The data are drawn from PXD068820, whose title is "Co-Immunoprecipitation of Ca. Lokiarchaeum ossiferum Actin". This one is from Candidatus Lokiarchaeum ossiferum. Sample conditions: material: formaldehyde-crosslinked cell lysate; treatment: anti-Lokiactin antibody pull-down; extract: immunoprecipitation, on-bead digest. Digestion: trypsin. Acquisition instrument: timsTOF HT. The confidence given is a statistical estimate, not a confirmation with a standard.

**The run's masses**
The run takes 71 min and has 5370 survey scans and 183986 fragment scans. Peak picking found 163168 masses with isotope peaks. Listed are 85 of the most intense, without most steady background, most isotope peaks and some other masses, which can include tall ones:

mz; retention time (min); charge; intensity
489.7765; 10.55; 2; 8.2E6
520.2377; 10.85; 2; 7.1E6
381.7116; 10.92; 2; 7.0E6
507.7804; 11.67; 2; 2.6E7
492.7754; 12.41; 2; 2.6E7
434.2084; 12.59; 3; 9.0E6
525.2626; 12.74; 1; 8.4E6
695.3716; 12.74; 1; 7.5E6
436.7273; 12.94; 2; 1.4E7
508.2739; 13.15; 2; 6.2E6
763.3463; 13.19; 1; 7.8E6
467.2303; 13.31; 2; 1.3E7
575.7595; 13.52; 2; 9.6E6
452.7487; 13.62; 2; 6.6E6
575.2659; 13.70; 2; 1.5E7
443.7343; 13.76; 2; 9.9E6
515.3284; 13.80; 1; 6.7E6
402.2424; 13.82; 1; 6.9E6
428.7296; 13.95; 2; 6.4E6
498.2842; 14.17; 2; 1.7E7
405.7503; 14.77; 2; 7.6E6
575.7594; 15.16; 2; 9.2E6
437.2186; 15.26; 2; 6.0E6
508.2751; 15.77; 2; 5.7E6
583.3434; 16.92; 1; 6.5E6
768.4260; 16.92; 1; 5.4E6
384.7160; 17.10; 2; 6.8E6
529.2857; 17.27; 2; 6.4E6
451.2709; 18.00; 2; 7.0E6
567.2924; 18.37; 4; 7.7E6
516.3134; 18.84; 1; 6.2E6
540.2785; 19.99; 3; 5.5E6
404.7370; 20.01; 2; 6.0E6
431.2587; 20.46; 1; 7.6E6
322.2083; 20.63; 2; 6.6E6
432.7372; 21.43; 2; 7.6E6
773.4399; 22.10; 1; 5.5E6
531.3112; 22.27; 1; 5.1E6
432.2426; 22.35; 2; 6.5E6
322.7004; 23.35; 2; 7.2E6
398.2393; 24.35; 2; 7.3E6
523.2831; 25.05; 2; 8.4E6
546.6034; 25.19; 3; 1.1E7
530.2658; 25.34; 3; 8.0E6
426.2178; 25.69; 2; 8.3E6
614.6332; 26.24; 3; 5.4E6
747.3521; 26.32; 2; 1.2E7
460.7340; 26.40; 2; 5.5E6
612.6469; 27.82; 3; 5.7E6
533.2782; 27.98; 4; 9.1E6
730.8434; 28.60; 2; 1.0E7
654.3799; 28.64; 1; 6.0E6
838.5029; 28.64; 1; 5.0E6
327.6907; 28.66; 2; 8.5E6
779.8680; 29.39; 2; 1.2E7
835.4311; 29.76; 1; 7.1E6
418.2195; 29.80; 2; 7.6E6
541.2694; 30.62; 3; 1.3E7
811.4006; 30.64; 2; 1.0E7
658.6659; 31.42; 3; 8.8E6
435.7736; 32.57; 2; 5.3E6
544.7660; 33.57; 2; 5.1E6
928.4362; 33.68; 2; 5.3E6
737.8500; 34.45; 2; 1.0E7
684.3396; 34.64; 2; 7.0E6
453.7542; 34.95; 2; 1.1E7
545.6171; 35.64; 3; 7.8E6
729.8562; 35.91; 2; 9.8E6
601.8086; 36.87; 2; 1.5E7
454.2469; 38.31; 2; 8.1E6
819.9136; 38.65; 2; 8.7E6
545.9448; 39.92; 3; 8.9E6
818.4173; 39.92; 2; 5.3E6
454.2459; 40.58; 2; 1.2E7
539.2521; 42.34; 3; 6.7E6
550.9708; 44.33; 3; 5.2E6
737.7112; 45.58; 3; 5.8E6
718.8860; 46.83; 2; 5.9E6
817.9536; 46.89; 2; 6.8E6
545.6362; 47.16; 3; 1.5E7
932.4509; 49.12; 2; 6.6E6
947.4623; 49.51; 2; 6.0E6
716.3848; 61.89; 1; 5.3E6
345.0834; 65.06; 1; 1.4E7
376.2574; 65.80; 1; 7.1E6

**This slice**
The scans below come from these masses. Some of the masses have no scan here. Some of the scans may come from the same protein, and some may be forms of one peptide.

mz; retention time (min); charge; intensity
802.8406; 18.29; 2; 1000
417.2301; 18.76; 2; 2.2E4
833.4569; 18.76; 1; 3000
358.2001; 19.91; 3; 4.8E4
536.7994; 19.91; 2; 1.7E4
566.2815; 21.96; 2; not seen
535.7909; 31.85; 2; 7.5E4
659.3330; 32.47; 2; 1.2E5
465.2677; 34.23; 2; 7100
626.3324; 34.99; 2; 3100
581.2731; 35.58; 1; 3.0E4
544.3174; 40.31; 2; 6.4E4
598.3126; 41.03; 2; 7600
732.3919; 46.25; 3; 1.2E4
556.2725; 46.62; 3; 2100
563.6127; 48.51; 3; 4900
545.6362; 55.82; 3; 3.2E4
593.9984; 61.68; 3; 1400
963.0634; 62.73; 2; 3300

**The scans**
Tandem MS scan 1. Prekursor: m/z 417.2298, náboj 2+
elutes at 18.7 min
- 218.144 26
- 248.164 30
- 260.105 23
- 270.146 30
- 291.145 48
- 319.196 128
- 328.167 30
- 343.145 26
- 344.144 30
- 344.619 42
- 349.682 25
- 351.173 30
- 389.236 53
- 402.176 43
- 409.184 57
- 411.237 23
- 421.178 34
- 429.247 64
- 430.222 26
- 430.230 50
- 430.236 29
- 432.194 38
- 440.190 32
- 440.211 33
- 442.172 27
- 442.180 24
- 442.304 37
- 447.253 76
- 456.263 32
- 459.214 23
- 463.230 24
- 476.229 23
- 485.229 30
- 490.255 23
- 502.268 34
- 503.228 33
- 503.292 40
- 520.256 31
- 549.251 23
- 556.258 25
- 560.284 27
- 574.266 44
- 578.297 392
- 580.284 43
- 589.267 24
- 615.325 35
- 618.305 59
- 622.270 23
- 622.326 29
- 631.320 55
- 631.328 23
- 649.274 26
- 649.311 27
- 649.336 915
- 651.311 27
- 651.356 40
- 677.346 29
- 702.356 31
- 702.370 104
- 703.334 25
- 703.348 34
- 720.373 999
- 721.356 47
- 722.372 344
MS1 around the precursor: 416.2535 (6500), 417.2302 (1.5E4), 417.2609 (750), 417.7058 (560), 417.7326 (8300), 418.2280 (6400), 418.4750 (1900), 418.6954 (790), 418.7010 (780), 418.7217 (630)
Proposed sequence: LAAMQTAK, 0.95
Source protein: Small ribosomal subunit protein eS24 (rps24e, A0ABY6HNE0)
Peak annotations: 260.11 [int. MQ], 319.20 [y3], 429.25 [y4-H2O], 430.23 [y4-NH3], 432.19 [int. AMQT], 447.25 [y4], 560.28 [y5-H2O], 578.30 [y5], 631.32 [y6-H2O], 649.34 [y6], 702.36 [y7-H2O], 703.35 [y7-NH3], 720.37 [y7]

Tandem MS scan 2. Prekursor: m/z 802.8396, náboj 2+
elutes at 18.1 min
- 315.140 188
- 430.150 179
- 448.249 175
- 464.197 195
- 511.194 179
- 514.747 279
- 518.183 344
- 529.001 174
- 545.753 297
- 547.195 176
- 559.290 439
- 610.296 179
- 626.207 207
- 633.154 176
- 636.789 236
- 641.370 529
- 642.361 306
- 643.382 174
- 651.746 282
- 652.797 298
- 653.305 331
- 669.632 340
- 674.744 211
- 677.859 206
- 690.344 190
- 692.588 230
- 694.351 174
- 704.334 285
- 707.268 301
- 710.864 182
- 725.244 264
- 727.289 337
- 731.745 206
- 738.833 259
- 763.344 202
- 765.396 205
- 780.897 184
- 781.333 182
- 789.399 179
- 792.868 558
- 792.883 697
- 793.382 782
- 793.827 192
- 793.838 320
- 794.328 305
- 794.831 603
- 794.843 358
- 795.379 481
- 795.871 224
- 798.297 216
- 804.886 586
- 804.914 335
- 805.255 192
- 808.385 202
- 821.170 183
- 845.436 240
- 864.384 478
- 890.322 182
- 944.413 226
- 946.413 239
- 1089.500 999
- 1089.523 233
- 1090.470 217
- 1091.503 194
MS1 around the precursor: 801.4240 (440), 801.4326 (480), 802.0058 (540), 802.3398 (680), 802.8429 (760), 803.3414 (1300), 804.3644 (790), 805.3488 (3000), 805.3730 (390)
Proposed sequence: unidentified

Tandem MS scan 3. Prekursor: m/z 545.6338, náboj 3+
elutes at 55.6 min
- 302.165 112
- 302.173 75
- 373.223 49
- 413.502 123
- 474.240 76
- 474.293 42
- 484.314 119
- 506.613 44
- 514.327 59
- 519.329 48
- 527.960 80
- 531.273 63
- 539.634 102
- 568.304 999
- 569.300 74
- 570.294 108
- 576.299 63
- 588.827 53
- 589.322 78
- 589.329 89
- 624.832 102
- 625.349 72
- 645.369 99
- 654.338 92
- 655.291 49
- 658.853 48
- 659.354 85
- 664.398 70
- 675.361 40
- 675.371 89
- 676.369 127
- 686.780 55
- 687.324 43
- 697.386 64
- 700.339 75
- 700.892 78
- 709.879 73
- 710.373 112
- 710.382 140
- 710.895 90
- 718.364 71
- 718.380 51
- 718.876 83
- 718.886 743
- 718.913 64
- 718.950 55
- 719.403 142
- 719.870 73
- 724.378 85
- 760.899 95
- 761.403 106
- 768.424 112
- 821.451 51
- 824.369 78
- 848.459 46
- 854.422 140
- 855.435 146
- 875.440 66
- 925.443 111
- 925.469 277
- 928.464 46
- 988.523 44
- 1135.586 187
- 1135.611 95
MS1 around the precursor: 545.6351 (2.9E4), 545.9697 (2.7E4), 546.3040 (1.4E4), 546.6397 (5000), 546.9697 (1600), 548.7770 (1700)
Proposed sequence: unidentified

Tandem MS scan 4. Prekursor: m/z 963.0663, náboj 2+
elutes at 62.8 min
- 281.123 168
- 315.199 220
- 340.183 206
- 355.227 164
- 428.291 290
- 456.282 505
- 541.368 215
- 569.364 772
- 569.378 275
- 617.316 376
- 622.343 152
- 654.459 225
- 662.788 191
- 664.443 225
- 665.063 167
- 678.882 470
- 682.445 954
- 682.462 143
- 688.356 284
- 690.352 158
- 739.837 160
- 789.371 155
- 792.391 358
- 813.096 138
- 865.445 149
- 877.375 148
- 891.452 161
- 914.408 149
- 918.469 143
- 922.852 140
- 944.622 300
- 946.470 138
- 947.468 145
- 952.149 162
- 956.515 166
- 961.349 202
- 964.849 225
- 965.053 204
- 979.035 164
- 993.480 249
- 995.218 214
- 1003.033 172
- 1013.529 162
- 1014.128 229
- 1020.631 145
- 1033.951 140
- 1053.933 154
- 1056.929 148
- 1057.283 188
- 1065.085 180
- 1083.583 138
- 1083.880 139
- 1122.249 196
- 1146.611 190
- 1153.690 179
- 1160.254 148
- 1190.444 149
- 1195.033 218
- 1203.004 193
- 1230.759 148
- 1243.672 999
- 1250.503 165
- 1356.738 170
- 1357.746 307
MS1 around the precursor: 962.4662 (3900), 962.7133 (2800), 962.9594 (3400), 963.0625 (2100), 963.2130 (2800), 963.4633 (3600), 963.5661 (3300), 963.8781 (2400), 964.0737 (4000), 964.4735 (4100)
Proposed sequence: LTGAIILPAIAVPDQTFGK, 0.90
Source protein: Acyltransferase (NEF87_000964, A0ABY6HMD7)
Peak annotations: 456.28 [b5], 541.37 [a6], 569.36 [b6], 622.34 [y12++], 664.44 [b7-H2O], 678.88 [y13++], 682.45 [b7], 792.39 [y7], 891.45 [y8], 1146.61 [y11], 1230.76 [b13], 1243.67 [y12], 1356.74 [y13]

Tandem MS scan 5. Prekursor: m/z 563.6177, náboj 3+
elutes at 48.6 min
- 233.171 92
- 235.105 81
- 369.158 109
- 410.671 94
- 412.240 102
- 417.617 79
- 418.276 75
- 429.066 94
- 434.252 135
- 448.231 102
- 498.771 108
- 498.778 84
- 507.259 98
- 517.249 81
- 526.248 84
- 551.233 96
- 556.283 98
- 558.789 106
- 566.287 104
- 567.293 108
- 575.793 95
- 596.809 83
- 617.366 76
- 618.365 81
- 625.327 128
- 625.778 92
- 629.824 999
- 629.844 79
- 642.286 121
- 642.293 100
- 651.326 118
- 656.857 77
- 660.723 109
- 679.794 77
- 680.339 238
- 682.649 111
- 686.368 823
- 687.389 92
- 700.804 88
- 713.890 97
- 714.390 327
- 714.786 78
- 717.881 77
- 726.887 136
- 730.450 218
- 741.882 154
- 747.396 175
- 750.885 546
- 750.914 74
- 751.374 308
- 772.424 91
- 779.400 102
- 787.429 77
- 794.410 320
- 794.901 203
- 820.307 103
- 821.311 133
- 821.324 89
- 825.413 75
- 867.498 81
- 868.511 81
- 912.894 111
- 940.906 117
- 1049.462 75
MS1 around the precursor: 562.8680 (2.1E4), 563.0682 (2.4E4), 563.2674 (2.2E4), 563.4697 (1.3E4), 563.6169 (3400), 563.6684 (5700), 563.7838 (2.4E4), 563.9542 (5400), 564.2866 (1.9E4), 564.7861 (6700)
Proposed sequence: TSEIFDEHISLLER, 0.99
Source protein: MobA-like NTP transferase domain-containing protein (NEF87_004220, A0ABY6HWM5)
Peak annotations: 434.25 [y7++], 498.78 [y8++], 556.28 [y9++], 617.37 [y5], 629.82 [y10++], 686.37 [y11++], 730.45 [y6], 741.88 [y12-H2O++], 750.89 [y12++], 794.41 [y13++], 867.50 [y7]

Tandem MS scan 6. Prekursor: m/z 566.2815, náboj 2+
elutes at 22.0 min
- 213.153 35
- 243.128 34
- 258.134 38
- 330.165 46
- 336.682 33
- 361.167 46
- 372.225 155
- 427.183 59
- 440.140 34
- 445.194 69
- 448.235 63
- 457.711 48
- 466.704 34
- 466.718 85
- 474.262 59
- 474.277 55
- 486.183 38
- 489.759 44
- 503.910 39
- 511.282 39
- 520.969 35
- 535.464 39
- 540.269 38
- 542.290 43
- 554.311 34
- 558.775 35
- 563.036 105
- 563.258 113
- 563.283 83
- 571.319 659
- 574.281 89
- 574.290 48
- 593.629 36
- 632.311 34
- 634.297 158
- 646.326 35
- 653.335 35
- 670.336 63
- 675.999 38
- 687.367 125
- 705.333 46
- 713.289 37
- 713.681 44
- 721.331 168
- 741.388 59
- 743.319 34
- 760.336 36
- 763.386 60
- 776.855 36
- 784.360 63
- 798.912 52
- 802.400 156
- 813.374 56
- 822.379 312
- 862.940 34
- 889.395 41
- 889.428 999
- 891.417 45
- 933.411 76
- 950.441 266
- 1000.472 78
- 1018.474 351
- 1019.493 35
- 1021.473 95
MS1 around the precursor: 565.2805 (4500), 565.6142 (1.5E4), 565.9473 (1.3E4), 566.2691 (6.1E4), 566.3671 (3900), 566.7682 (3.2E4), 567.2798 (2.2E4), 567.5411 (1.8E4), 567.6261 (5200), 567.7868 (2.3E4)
Proposed sequence: IESDLSDPQK, 0.99
Source protein: Acyltransferase (NEF87_000964, A0ABY6HMD7)
Peak annotations: 330.17 [b3], 372.23 [y3], 427.18 [b4-H2O], 445.19 [b4], 540.27 [b5-H2O], 574.28 [y5], 670.34 [y6-NH3], 687.37 [y6], 760.34 [b7], 802.40 [y7], 889.43 [y8], 1000.47 [y9-H2O], 1018.47 [y9]

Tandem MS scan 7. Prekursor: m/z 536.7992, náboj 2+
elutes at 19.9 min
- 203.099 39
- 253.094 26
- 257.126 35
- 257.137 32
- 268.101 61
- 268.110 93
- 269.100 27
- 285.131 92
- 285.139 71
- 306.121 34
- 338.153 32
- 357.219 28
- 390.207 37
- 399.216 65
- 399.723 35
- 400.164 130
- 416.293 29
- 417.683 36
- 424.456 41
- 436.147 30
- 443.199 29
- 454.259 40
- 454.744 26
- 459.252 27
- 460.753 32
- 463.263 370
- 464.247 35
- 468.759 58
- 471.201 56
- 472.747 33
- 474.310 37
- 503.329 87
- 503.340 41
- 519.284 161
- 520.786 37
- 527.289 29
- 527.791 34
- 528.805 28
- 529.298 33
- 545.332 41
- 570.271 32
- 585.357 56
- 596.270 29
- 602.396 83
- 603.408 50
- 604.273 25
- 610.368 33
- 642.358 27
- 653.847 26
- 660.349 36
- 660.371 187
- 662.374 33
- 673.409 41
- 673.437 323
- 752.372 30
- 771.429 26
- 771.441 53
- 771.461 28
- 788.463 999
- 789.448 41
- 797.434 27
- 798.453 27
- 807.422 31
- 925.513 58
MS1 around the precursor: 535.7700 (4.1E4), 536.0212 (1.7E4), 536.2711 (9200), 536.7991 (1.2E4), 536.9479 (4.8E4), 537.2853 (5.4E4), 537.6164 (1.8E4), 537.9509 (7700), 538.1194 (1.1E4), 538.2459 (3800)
Proposed sequence: FHDAVSIRK, 0.99
Source protein: MobA-like NTP transferase domain-containing protein (NEF87_004220, A0ABY6HWM5)
Peak annotations: 253.09 [int. HD], 257.14 [a2], 285.13 [b2], 400.16 [b3], 416.29 [y3], 443.20 [a4], 454.26 [y8-H2O++], 454.74 [b8-H2O++], 463.26 [y8++], 471.20 [b4], 503.33 [y4], 527.79 [parent-H2O++], 570.27 [b5], 602.40 [y5], 673.44 [y6], 752.37 [b7-H2O], 771.44 [y7-NH3], 788.46 [y7], 925.51 [y8]

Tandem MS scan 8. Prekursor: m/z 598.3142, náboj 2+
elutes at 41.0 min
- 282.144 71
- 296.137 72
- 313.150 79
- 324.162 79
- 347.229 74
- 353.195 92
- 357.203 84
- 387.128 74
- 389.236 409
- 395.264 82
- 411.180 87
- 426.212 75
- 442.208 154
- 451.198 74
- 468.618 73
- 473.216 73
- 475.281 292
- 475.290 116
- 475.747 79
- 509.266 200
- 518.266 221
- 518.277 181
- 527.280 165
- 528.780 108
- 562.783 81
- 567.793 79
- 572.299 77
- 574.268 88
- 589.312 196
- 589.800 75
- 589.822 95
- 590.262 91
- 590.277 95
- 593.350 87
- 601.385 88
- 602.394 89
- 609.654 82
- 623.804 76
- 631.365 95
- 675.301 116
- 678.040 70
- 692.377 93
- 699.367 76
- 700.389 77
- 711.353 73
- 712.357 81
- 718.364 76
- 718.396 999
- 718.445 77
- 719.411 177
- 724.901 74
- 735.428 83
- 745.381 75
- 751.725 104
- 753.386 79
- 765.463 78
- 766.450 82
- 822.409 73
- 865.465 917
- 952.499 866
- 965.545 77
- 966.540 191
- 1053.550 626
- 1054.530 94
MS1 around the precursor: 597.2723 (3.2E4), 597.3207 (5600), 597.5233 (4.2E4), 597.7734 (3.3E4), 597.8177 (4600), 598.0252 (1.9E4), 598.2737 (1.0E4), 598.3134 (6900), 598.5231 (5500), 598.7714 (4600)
Proposed sequence: AATSFSELEIK, 0.99
Source protein: Acyltransferase (NEF87_000964, A0ABY6HMD7)
Peak annotations: 313.15 [b4-H2O], 389.24 [y3], 518.27 [y9-H2O++], 527.28 [y9++], 589.31 [parent-H2O++], 589.80 [parent-NH3++], 631.37 [y5], 700.39 [y6-H2O], 718.40 [y6], 865.47 [y7], 952.50 [y8], 1053.55 [y9]

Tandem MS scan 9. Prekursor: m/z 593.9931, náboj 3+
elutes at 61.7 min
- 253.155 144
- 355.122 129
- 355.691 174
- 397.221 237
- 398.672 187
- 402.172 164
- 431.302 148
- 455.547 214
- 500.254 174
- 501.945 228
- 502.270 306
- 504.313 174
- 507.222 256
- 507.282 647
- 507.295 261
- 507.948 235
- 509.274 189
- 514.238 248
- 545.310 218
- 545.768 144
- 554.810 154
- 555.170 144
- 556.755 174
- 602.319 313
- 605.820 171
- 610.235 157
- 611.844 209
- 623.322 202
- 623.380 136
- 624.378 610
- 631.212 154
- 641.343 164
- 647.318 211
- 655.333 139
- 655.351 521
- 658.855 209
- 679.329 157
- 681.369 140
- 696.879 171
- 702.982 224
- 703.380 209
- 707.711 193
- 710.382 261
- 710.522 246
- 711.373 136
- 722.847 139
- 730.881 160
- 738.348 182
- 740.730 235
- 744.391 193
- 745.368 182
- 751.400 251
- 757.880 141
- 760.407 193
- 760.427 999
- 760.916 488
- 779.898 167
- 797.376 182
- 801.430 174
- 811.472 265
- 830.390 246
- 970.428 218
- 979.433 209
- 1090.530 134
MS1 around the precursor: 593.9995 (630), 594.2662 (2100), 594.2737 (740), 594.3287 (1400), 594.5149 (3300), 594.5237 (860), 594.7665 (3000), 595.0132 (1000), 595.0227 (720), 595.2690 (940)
Proposed sequence: FLPLSNLNAWGHLIGK, 0.90
Source protein: Acyltransferase (NEF87_000964, A0ABY6HMD7)
Peak annotations: 397.22 [y7-NH3++], 507.28 [y14+++], 554.81 [y10++], 611.84 [y11++], 624.38 [y6], 655.33 [b6-NH3], 655.35 [y12++], 703.38 [y13-NH3++], 751.40 [y14-H2O++], 760.43 [y14++]

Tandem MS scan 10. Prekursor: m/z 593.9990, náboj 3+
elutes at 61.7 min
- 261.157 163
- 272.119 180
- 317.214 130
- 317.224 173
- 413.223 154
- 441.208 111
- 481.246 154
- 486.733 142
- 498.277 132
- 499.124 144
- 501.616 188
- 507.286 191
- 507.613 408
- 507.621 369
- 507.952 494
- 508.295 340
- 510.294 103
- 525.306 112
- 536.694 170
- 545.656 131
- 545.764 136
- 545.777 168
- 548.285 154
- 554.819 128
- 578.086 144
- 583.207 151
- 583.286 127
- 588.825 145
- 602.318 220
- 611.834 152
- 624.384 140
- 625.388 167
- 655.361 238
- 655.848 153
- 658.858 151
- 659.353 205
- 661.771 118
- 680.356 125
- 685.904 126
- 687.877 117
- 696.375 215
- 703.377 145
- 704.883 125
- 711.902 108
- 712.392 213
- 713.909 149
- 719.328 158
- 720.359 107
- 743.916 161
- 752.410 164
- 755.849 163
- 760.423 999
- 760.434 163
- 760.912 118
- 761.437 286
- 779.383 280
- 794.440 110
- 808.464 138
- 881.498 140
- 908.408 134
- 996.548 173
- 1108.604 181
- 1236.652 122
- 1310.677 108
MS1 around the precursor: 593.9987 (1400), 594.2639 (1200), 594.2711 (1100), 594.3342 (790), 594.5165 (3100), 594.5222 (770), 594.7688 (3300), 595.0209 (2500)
Same precursor as scan 9 and at about the same time. Shared peaks include that scan's y6, y10++, y11++, y12++, y14++ and y14+++.
Proposed sequence: FLPLSNLNAWGHLIGK, 0.99
Source protein: Acyltransferase (NEF87_000964, A0ABY6HMD7)
Peak annotations: 261.16 [b2], 317.21 [y3], 498.28 [y9++], 507.29 [y14+++], 525.31 [int. PLSNL], 554.82 [y10++], 611.83 [y11++], 624.38 [y6], 655.36 [y12++], 703.38 [y13-NH3++], 711.90 [y13++], 760.42 [y14++], 808.46 [y15-NH3++], 881.50 [y8], 1108.60 [y10]

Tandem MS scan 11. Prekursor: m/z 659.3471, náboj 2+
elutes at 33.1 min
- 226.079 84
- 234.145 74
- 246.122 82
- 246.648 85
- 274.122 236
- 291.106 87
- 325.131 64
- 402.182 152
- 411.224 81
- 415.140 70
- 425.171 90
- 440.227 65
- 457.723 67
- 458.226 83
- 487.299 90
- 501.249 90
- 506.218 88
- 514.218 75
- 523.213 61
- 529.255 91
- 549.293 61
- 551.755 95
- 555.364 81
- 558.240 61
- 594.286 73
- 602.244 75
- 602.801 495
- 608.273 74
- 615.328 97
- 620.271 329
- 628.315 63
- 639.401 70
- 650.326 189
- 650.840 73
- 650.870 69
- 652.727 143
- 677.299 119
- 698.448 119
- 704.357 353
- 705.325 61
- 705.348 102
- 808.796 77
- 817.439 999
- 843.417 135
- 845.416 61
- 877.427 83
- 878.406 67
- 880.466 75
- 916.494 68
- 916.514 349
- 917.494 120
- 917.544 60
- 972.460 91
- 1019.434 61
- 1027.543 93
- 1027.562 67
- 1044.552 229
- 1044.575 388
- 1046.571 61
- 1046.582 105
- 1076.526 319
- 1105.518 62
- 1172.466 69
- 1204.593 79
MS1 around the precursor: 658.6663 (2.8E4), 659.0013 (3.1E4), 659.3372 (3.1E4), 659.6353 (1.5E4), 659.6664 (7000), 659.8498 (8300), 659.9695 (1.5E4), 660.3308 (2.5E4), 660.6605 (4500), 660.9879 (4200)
Proposed sequence: IC[Carbamidomethyl]QVLNNELSK, 0.99
Source protein: Acyltransferase (NEF87_000964, A0ABY6HMD7)
Peak annotations: 234.15 [y2], 274.12 [b2], 402.18 [b3], 501.25 [b4], 594.29 [y10-NH3++], 602.80 [y10++], 650.84 [parent-NH3++], 704.36 [y6], 817.44 [y7], 916.51 [y8], 1027.54 [y9-NH3], 1044.58 [y9], 1204.59 [y10]

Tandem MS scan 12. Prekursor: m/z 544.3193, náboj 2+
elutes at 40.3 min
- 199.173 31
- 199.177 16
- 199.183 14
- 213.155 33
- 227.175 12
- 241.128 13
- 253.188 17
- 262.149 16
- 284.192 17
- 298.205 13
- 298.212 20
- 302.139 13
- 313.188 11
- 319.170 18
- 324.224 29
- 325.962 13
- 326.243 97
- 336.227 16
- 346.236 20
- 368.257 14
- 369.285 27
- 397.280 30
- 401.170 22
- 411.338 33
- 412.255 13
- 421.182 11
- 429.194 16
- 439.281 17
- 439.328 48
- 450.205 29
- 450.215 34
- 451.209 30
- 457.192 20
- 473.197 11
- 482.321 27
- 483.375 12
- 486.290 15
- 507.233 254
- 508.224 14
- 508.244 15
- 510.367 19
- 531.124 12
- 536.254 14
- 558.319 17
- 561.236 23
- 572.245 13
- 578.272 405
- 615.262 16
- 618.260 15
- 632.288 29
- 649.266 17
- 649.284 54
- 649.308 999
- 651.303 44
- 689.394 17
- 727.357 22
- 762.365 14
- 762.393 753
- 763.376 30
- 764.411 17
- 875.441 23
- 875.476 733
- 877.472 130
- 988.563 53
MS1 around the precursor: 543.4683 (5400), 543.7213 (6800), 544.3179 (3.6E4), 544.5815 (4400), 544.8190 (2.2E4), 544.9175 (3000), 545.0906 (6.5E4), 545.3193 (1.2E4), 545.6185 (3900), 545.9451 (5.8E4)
Proposed sequence: VIIIAAGMGSR, 0.99
Source protein: MobA-like NTP transferase domain-containing protein (NEF87_004220, A0ABY6HWM5)
Peak annotations: 199.18 [int. II-CO], 227.18 [int. II], 262.15 [y2], 298.21 [int. IIA], 313.19 [int. IAAG], 319.17 [y3], 326.24 [b3], 439.33 [b4], 450.22 [y4], 507.23 [y5], 510.37 [b5], 561.24 [y6-NH3], 578.27 [y6], 632.29 [y7-NH3], 649.31 [y7], 762.39 [y8], 875.48 [y9], 988.56 [y10]

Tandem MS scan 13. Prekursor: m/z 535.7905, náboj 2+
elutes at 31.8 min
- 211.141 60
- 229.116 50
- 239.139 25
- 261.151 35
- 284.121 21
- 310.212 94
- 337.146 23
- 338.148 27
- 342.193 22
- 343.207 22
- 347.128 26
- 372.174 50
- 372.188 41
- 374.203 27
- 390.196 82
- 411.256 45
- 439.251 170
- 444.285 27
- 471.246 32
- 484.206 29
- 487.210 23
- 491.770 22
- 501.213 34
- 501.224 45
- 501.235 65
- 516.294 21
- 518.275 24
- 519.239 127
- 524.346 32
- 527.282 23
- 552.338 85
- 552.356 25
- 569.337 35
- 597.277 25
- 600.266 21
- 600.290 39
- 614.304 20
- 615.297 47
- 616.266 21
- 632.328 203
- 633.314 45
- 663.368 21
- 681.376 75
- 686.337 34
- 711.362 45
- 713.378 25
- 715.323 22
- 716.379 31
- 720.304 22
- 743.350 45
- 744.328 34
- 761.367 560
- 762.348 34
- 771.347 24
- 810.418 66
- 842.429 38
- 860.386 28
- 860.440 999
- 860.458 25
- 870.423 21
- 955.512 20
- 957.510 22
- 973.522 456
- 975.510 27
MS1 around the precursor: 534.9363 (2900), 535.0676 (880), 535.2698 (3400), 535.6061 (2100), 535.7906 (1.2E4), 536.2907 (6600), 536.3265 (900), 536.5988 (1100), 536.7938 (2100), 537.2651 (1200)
Proposed sequence: PLVEIEENK, 0.99
Source protein: MobA-like NTP transferase domain-containing protein (NEF87_004220, A0ABY6HWM5)
Peak annotations: 211.14 [b2], 229.12 [int. VE], 261.15 [y2], 310.21 [b3], 372.17 [int. EIE], 372.19 [y3-H2O], 390.20 [y3], 411.26 [a4], 439.25 [b4], 471.25 [int. VEIE], 501.24 [y4-H2O], 519.24 [y4], 524.35 [a5], 527.28 [parent-NH3++], 552.34 [b5], 614.30 [y5-H2O], 615.30 [y5-NH3], 632.33 [y5], 663.37 [b6-H2O], 681.38 [b6], 743.35 [y6-H2O], 744.33 [y6-NH3], 761.37 [y6], 810.42 [b7], 842.43 [y7-H2O], 860.44 [y7], 955.51 [y8-H2O], 973.52 [y8]

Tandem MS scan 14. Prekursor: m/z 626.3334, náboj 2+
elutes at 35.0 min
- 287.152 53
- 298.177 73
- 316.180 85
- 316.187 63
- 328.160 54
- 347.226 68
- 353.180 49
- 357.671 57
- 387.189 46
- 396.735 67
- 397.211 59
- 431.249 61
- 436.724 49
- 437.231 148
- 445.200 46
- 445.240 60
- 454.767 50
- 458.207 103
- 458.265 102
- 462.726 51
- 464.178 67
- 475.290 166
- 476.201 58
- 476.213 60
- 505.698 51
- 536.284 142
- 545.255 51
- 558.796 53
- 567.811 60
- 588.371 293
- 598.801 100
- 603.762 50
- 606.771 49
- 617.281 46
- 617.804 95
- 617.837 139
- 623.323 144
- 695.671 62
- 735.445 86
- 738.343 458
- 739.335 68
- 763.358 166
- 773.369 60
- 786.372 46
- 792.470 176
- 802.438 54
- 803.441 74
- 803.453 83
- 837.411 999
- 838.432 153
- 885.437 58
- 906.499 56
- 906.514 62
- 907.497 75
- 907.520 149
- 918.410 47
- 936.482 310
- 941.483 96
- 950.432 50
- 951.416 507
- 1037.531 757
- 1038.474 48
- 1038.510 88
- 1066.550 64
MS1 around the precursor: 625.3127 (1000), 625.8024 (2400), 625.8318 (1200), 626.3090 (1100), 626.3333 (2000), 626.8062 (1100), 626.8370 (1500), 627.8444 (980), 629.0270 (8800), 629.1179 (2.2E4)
Proposed sequence: TLTVVDSNFQK, 0.99
Source protein: DNA methylase N-4/N-6 domain-containing protein (NEF87_001479, A0ABY6HRU7)
Peak annotations: 298.18 [b3-H2O], 316.19 [b3], 464.18 [int. DSNF], 536.28 [y4], 738.34 [y6], 837.41 [y7], 936.48 [y8], 1037.53 [y9]

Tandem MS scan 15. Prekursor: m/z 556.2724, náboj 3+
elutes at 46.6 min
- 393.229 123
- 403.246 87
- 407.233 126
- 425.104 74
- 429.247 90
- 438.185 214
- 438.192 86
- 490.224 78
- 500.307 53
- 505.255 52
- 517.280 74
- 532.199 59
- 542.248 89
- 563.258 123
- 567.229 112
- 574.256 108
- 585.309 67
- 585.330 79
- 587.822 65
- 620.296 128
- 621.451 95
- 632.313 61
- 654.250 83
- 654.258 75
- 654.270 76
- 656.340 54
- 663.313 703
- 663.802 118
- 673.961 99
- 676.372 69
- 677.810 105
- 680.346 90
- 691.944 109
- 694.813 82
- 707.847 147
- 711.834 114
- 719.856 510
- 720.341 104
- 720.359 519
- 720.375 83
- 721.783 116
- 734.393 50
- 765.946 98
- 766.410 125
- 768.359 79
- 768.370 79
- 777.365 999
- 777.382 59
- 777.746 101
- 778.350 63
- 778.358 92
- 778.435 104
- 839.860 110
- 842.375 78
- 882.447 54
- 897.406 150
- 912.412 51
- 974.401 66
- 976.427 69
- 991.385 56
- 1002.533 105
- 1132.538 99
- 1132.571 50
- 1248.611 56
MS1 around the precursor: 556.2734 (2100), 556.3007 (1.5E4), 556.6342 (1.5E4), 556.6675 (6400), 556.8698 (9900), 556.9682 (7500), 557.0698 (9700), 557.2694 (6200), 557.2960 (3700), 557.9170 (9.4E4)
Proposed sequence: IDLSIRDSLSEMC[Carbamidomethyl]K, 0.99
Source protein: Acyltransferase (NEF87_000964, A0ABY6HMD7)
Peak annotations: 407.23 [b7++], 438.19 [y3], 563.26 [y9++], 567.23 [y4], 654.26 [y5], 663.31 [y11++], 719.86 [y12++], 720.36 [y12++ isotope], 768.36 [y13-H2O++], 777.37 [y13++]

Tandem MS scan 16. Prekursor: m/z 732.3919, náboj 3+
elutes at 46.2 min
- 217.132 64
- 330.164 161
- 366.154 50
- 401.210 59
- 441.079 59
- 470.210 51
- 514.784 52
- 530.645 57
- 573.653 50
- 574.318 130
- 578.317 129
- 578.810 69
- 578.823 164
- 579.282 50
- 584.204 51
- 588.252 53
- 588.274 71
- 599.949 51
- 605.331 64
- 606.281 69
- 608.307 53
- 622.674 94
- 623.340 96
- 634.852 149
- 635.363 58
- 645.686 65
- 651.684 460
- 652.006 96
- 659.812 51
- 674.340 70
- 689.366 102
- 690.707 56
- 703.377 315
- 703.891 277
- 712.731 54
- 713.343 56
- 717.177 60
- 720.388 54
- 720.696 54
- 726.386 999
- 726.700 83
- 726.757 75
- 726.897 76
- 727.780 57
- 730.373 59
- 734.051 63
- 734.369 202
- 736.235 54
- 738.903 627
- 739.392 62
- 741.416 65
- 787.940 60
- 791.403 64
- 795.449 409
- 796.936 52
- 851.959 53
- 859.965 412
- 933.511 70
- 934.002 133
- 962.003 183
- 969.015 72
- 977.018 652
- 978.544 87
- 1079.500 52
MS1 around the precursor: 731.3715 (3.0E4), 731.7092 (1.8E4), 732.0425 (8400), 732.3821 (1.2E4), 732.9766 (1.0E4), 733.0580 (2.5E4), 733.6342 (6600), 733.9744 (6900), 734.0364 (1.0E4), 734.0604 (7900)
Proposed sequence: EISFEIAHLGAGSPNRIEVR, 0.90
Source protein: Small ribosomal subunit protein eS24 (rps24e, A0ABY6HNE0)
Peak annotations: 330.16 [b3], 578.32 [y11++], 578.82 [y11++ isotope], 588.27 [b5-H2O], 606.28 [b5], 622.67 [y17+++], 634.85 [y12++], 651.68 [y18+++], 703.38 [y13++], 726.39 [parent-H2O+++], 738.90 [y14++], 795.45 [y15++], 859.97 [y16++], 933.51 [y17++], 977.02 [y18++]

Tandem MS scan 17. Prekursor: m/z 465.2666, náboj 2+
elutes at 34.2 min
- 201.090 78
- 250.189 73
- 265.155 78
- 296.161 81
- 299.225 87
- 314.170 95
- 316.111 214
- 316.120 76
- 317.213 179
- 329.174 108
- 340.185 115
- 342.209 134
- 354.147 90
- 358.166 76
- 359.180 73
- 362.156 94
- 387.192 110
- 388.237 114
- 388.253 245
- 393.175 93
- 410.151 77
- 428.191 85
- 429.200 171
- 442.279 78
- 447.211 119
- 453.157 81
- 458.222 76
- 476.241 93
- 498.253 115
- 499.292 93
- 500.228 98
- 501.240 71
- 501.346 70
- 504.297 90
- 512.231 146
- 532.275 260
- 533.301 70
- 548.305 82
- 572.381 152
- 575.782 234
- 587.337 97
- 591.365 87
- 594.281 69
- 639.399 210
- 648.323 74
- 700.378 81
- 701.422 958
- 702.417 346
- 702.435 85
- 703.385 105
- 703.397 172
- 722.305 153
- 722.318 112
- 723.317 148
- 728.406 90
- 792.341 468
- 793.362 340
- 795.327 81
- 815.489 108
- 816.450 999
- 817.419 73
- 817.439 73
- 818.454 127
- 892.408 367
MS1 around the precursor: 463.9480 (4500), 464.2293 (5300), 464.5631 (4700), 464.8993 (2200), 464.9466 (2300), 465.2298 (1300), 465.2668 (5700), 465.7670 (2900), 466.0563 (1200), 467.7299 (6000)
Proposed sequence: LDEALALGK, 0.99
Source protein: Acyltransferase (NEF87_000964, A0ABY6HMD7)
Peak annotations: 296.16 [int. EAL-H2O], 314.17 [int. EAL], 317.21 [y3], 342.21 [y7-H2O++], 358.17 [b3], 388.25 [y4], 429.20 [b4], 501.35 [y5], 572.38 [y6], 701.42 [y7], 816.45 [y8]

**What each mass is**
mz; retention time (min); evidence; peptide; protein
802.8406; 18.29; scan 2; unknown; -
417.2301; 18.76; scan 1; LAAMQTAK; rps24e
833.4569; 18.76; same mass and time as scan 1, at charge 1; LAAMQTAK; rps24e
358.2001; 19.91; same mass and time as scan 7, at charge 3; FHDAVSIRK; MobA-like NTP transferase domain-containing protein (A0ABY6HWM5)
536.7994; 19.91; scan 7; FHDAVSIRK; MobA-like NTP transferase domain-containing protein (A0ABY6HWM5)
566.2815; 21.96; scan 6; IESDLSDPQK; Acyltransferase (A0ABY6HMD7)
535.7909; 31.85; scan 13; PLVEIEENK; MobA-like NTP transferase domain-containing protein (A0ABY6HWM5)
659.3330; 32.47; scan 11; IC[Carbamidomethyl]QVLNNELSK; Acyltransferase (A0ABY6HMD7)
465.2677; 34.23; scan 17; LDEALALGK; Acyltransferase (A0ABY6HMD7)
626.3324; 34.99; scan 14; TLTVVDSNFQK; DNA methylase N-4/N-6 domain-containing protein (A0ABY6HRU7)
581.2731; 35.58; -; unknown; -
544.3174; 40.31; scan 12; VIIIAAGMGSR; MobA-like NTP transferase domain-containing protein (A0ABY6HWM5)
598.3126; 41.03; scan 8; AATSFSELEIK; Acyltransferase (A0ABY6HMD7)
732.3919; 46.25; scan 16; EISFEIAHLGAGSPNRIEVR; rps24e
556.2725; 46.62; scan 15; IDLSIRDSLSEMC[Carbamidomethyl]K; Acyltransferase (A0ABY6HMD7)
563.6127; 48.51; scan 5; TSEIFDEHISLLER; MobA-like NTP transferase domain-containing protein (A0ABY6HWM5)
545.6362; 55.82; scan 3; unknown; -
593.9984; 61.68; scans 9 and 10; FLPLSNLNAWGHLIGK; Acyltransferase (A0ABY6HMD7)
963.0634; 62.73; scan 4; LTGAIILPAIAVPDQTFGK; Acyltransferase (A0ABY6HMD7)

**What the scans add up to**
- Scans 1 and 16: 2 peptides of Small ribosomal subunit protein eS24 (rps24e, A0ABY6HNE0). These scans cover residues 22-41 and 44-51 of its 117 residues.
- Scans 4, 6, 8, 9, 10, 11, 15 and 17: 7 peptides of Acyltransferase (NEF87_000964, A0ABY6HMD7). These scans cover residues 59-74, 145-153, 266-284, 395-404, 413-437 and 443-453 of its 557 residues.
- Scans 5, 7, 12 and 13: 4 peptides of MobA-like NTP transferase domain-containing protein (NEF87_004220, A0ABY6HWM5). These scans cover residues 40-53, 69-79, 90-98 and 268-276 of its 323 residues.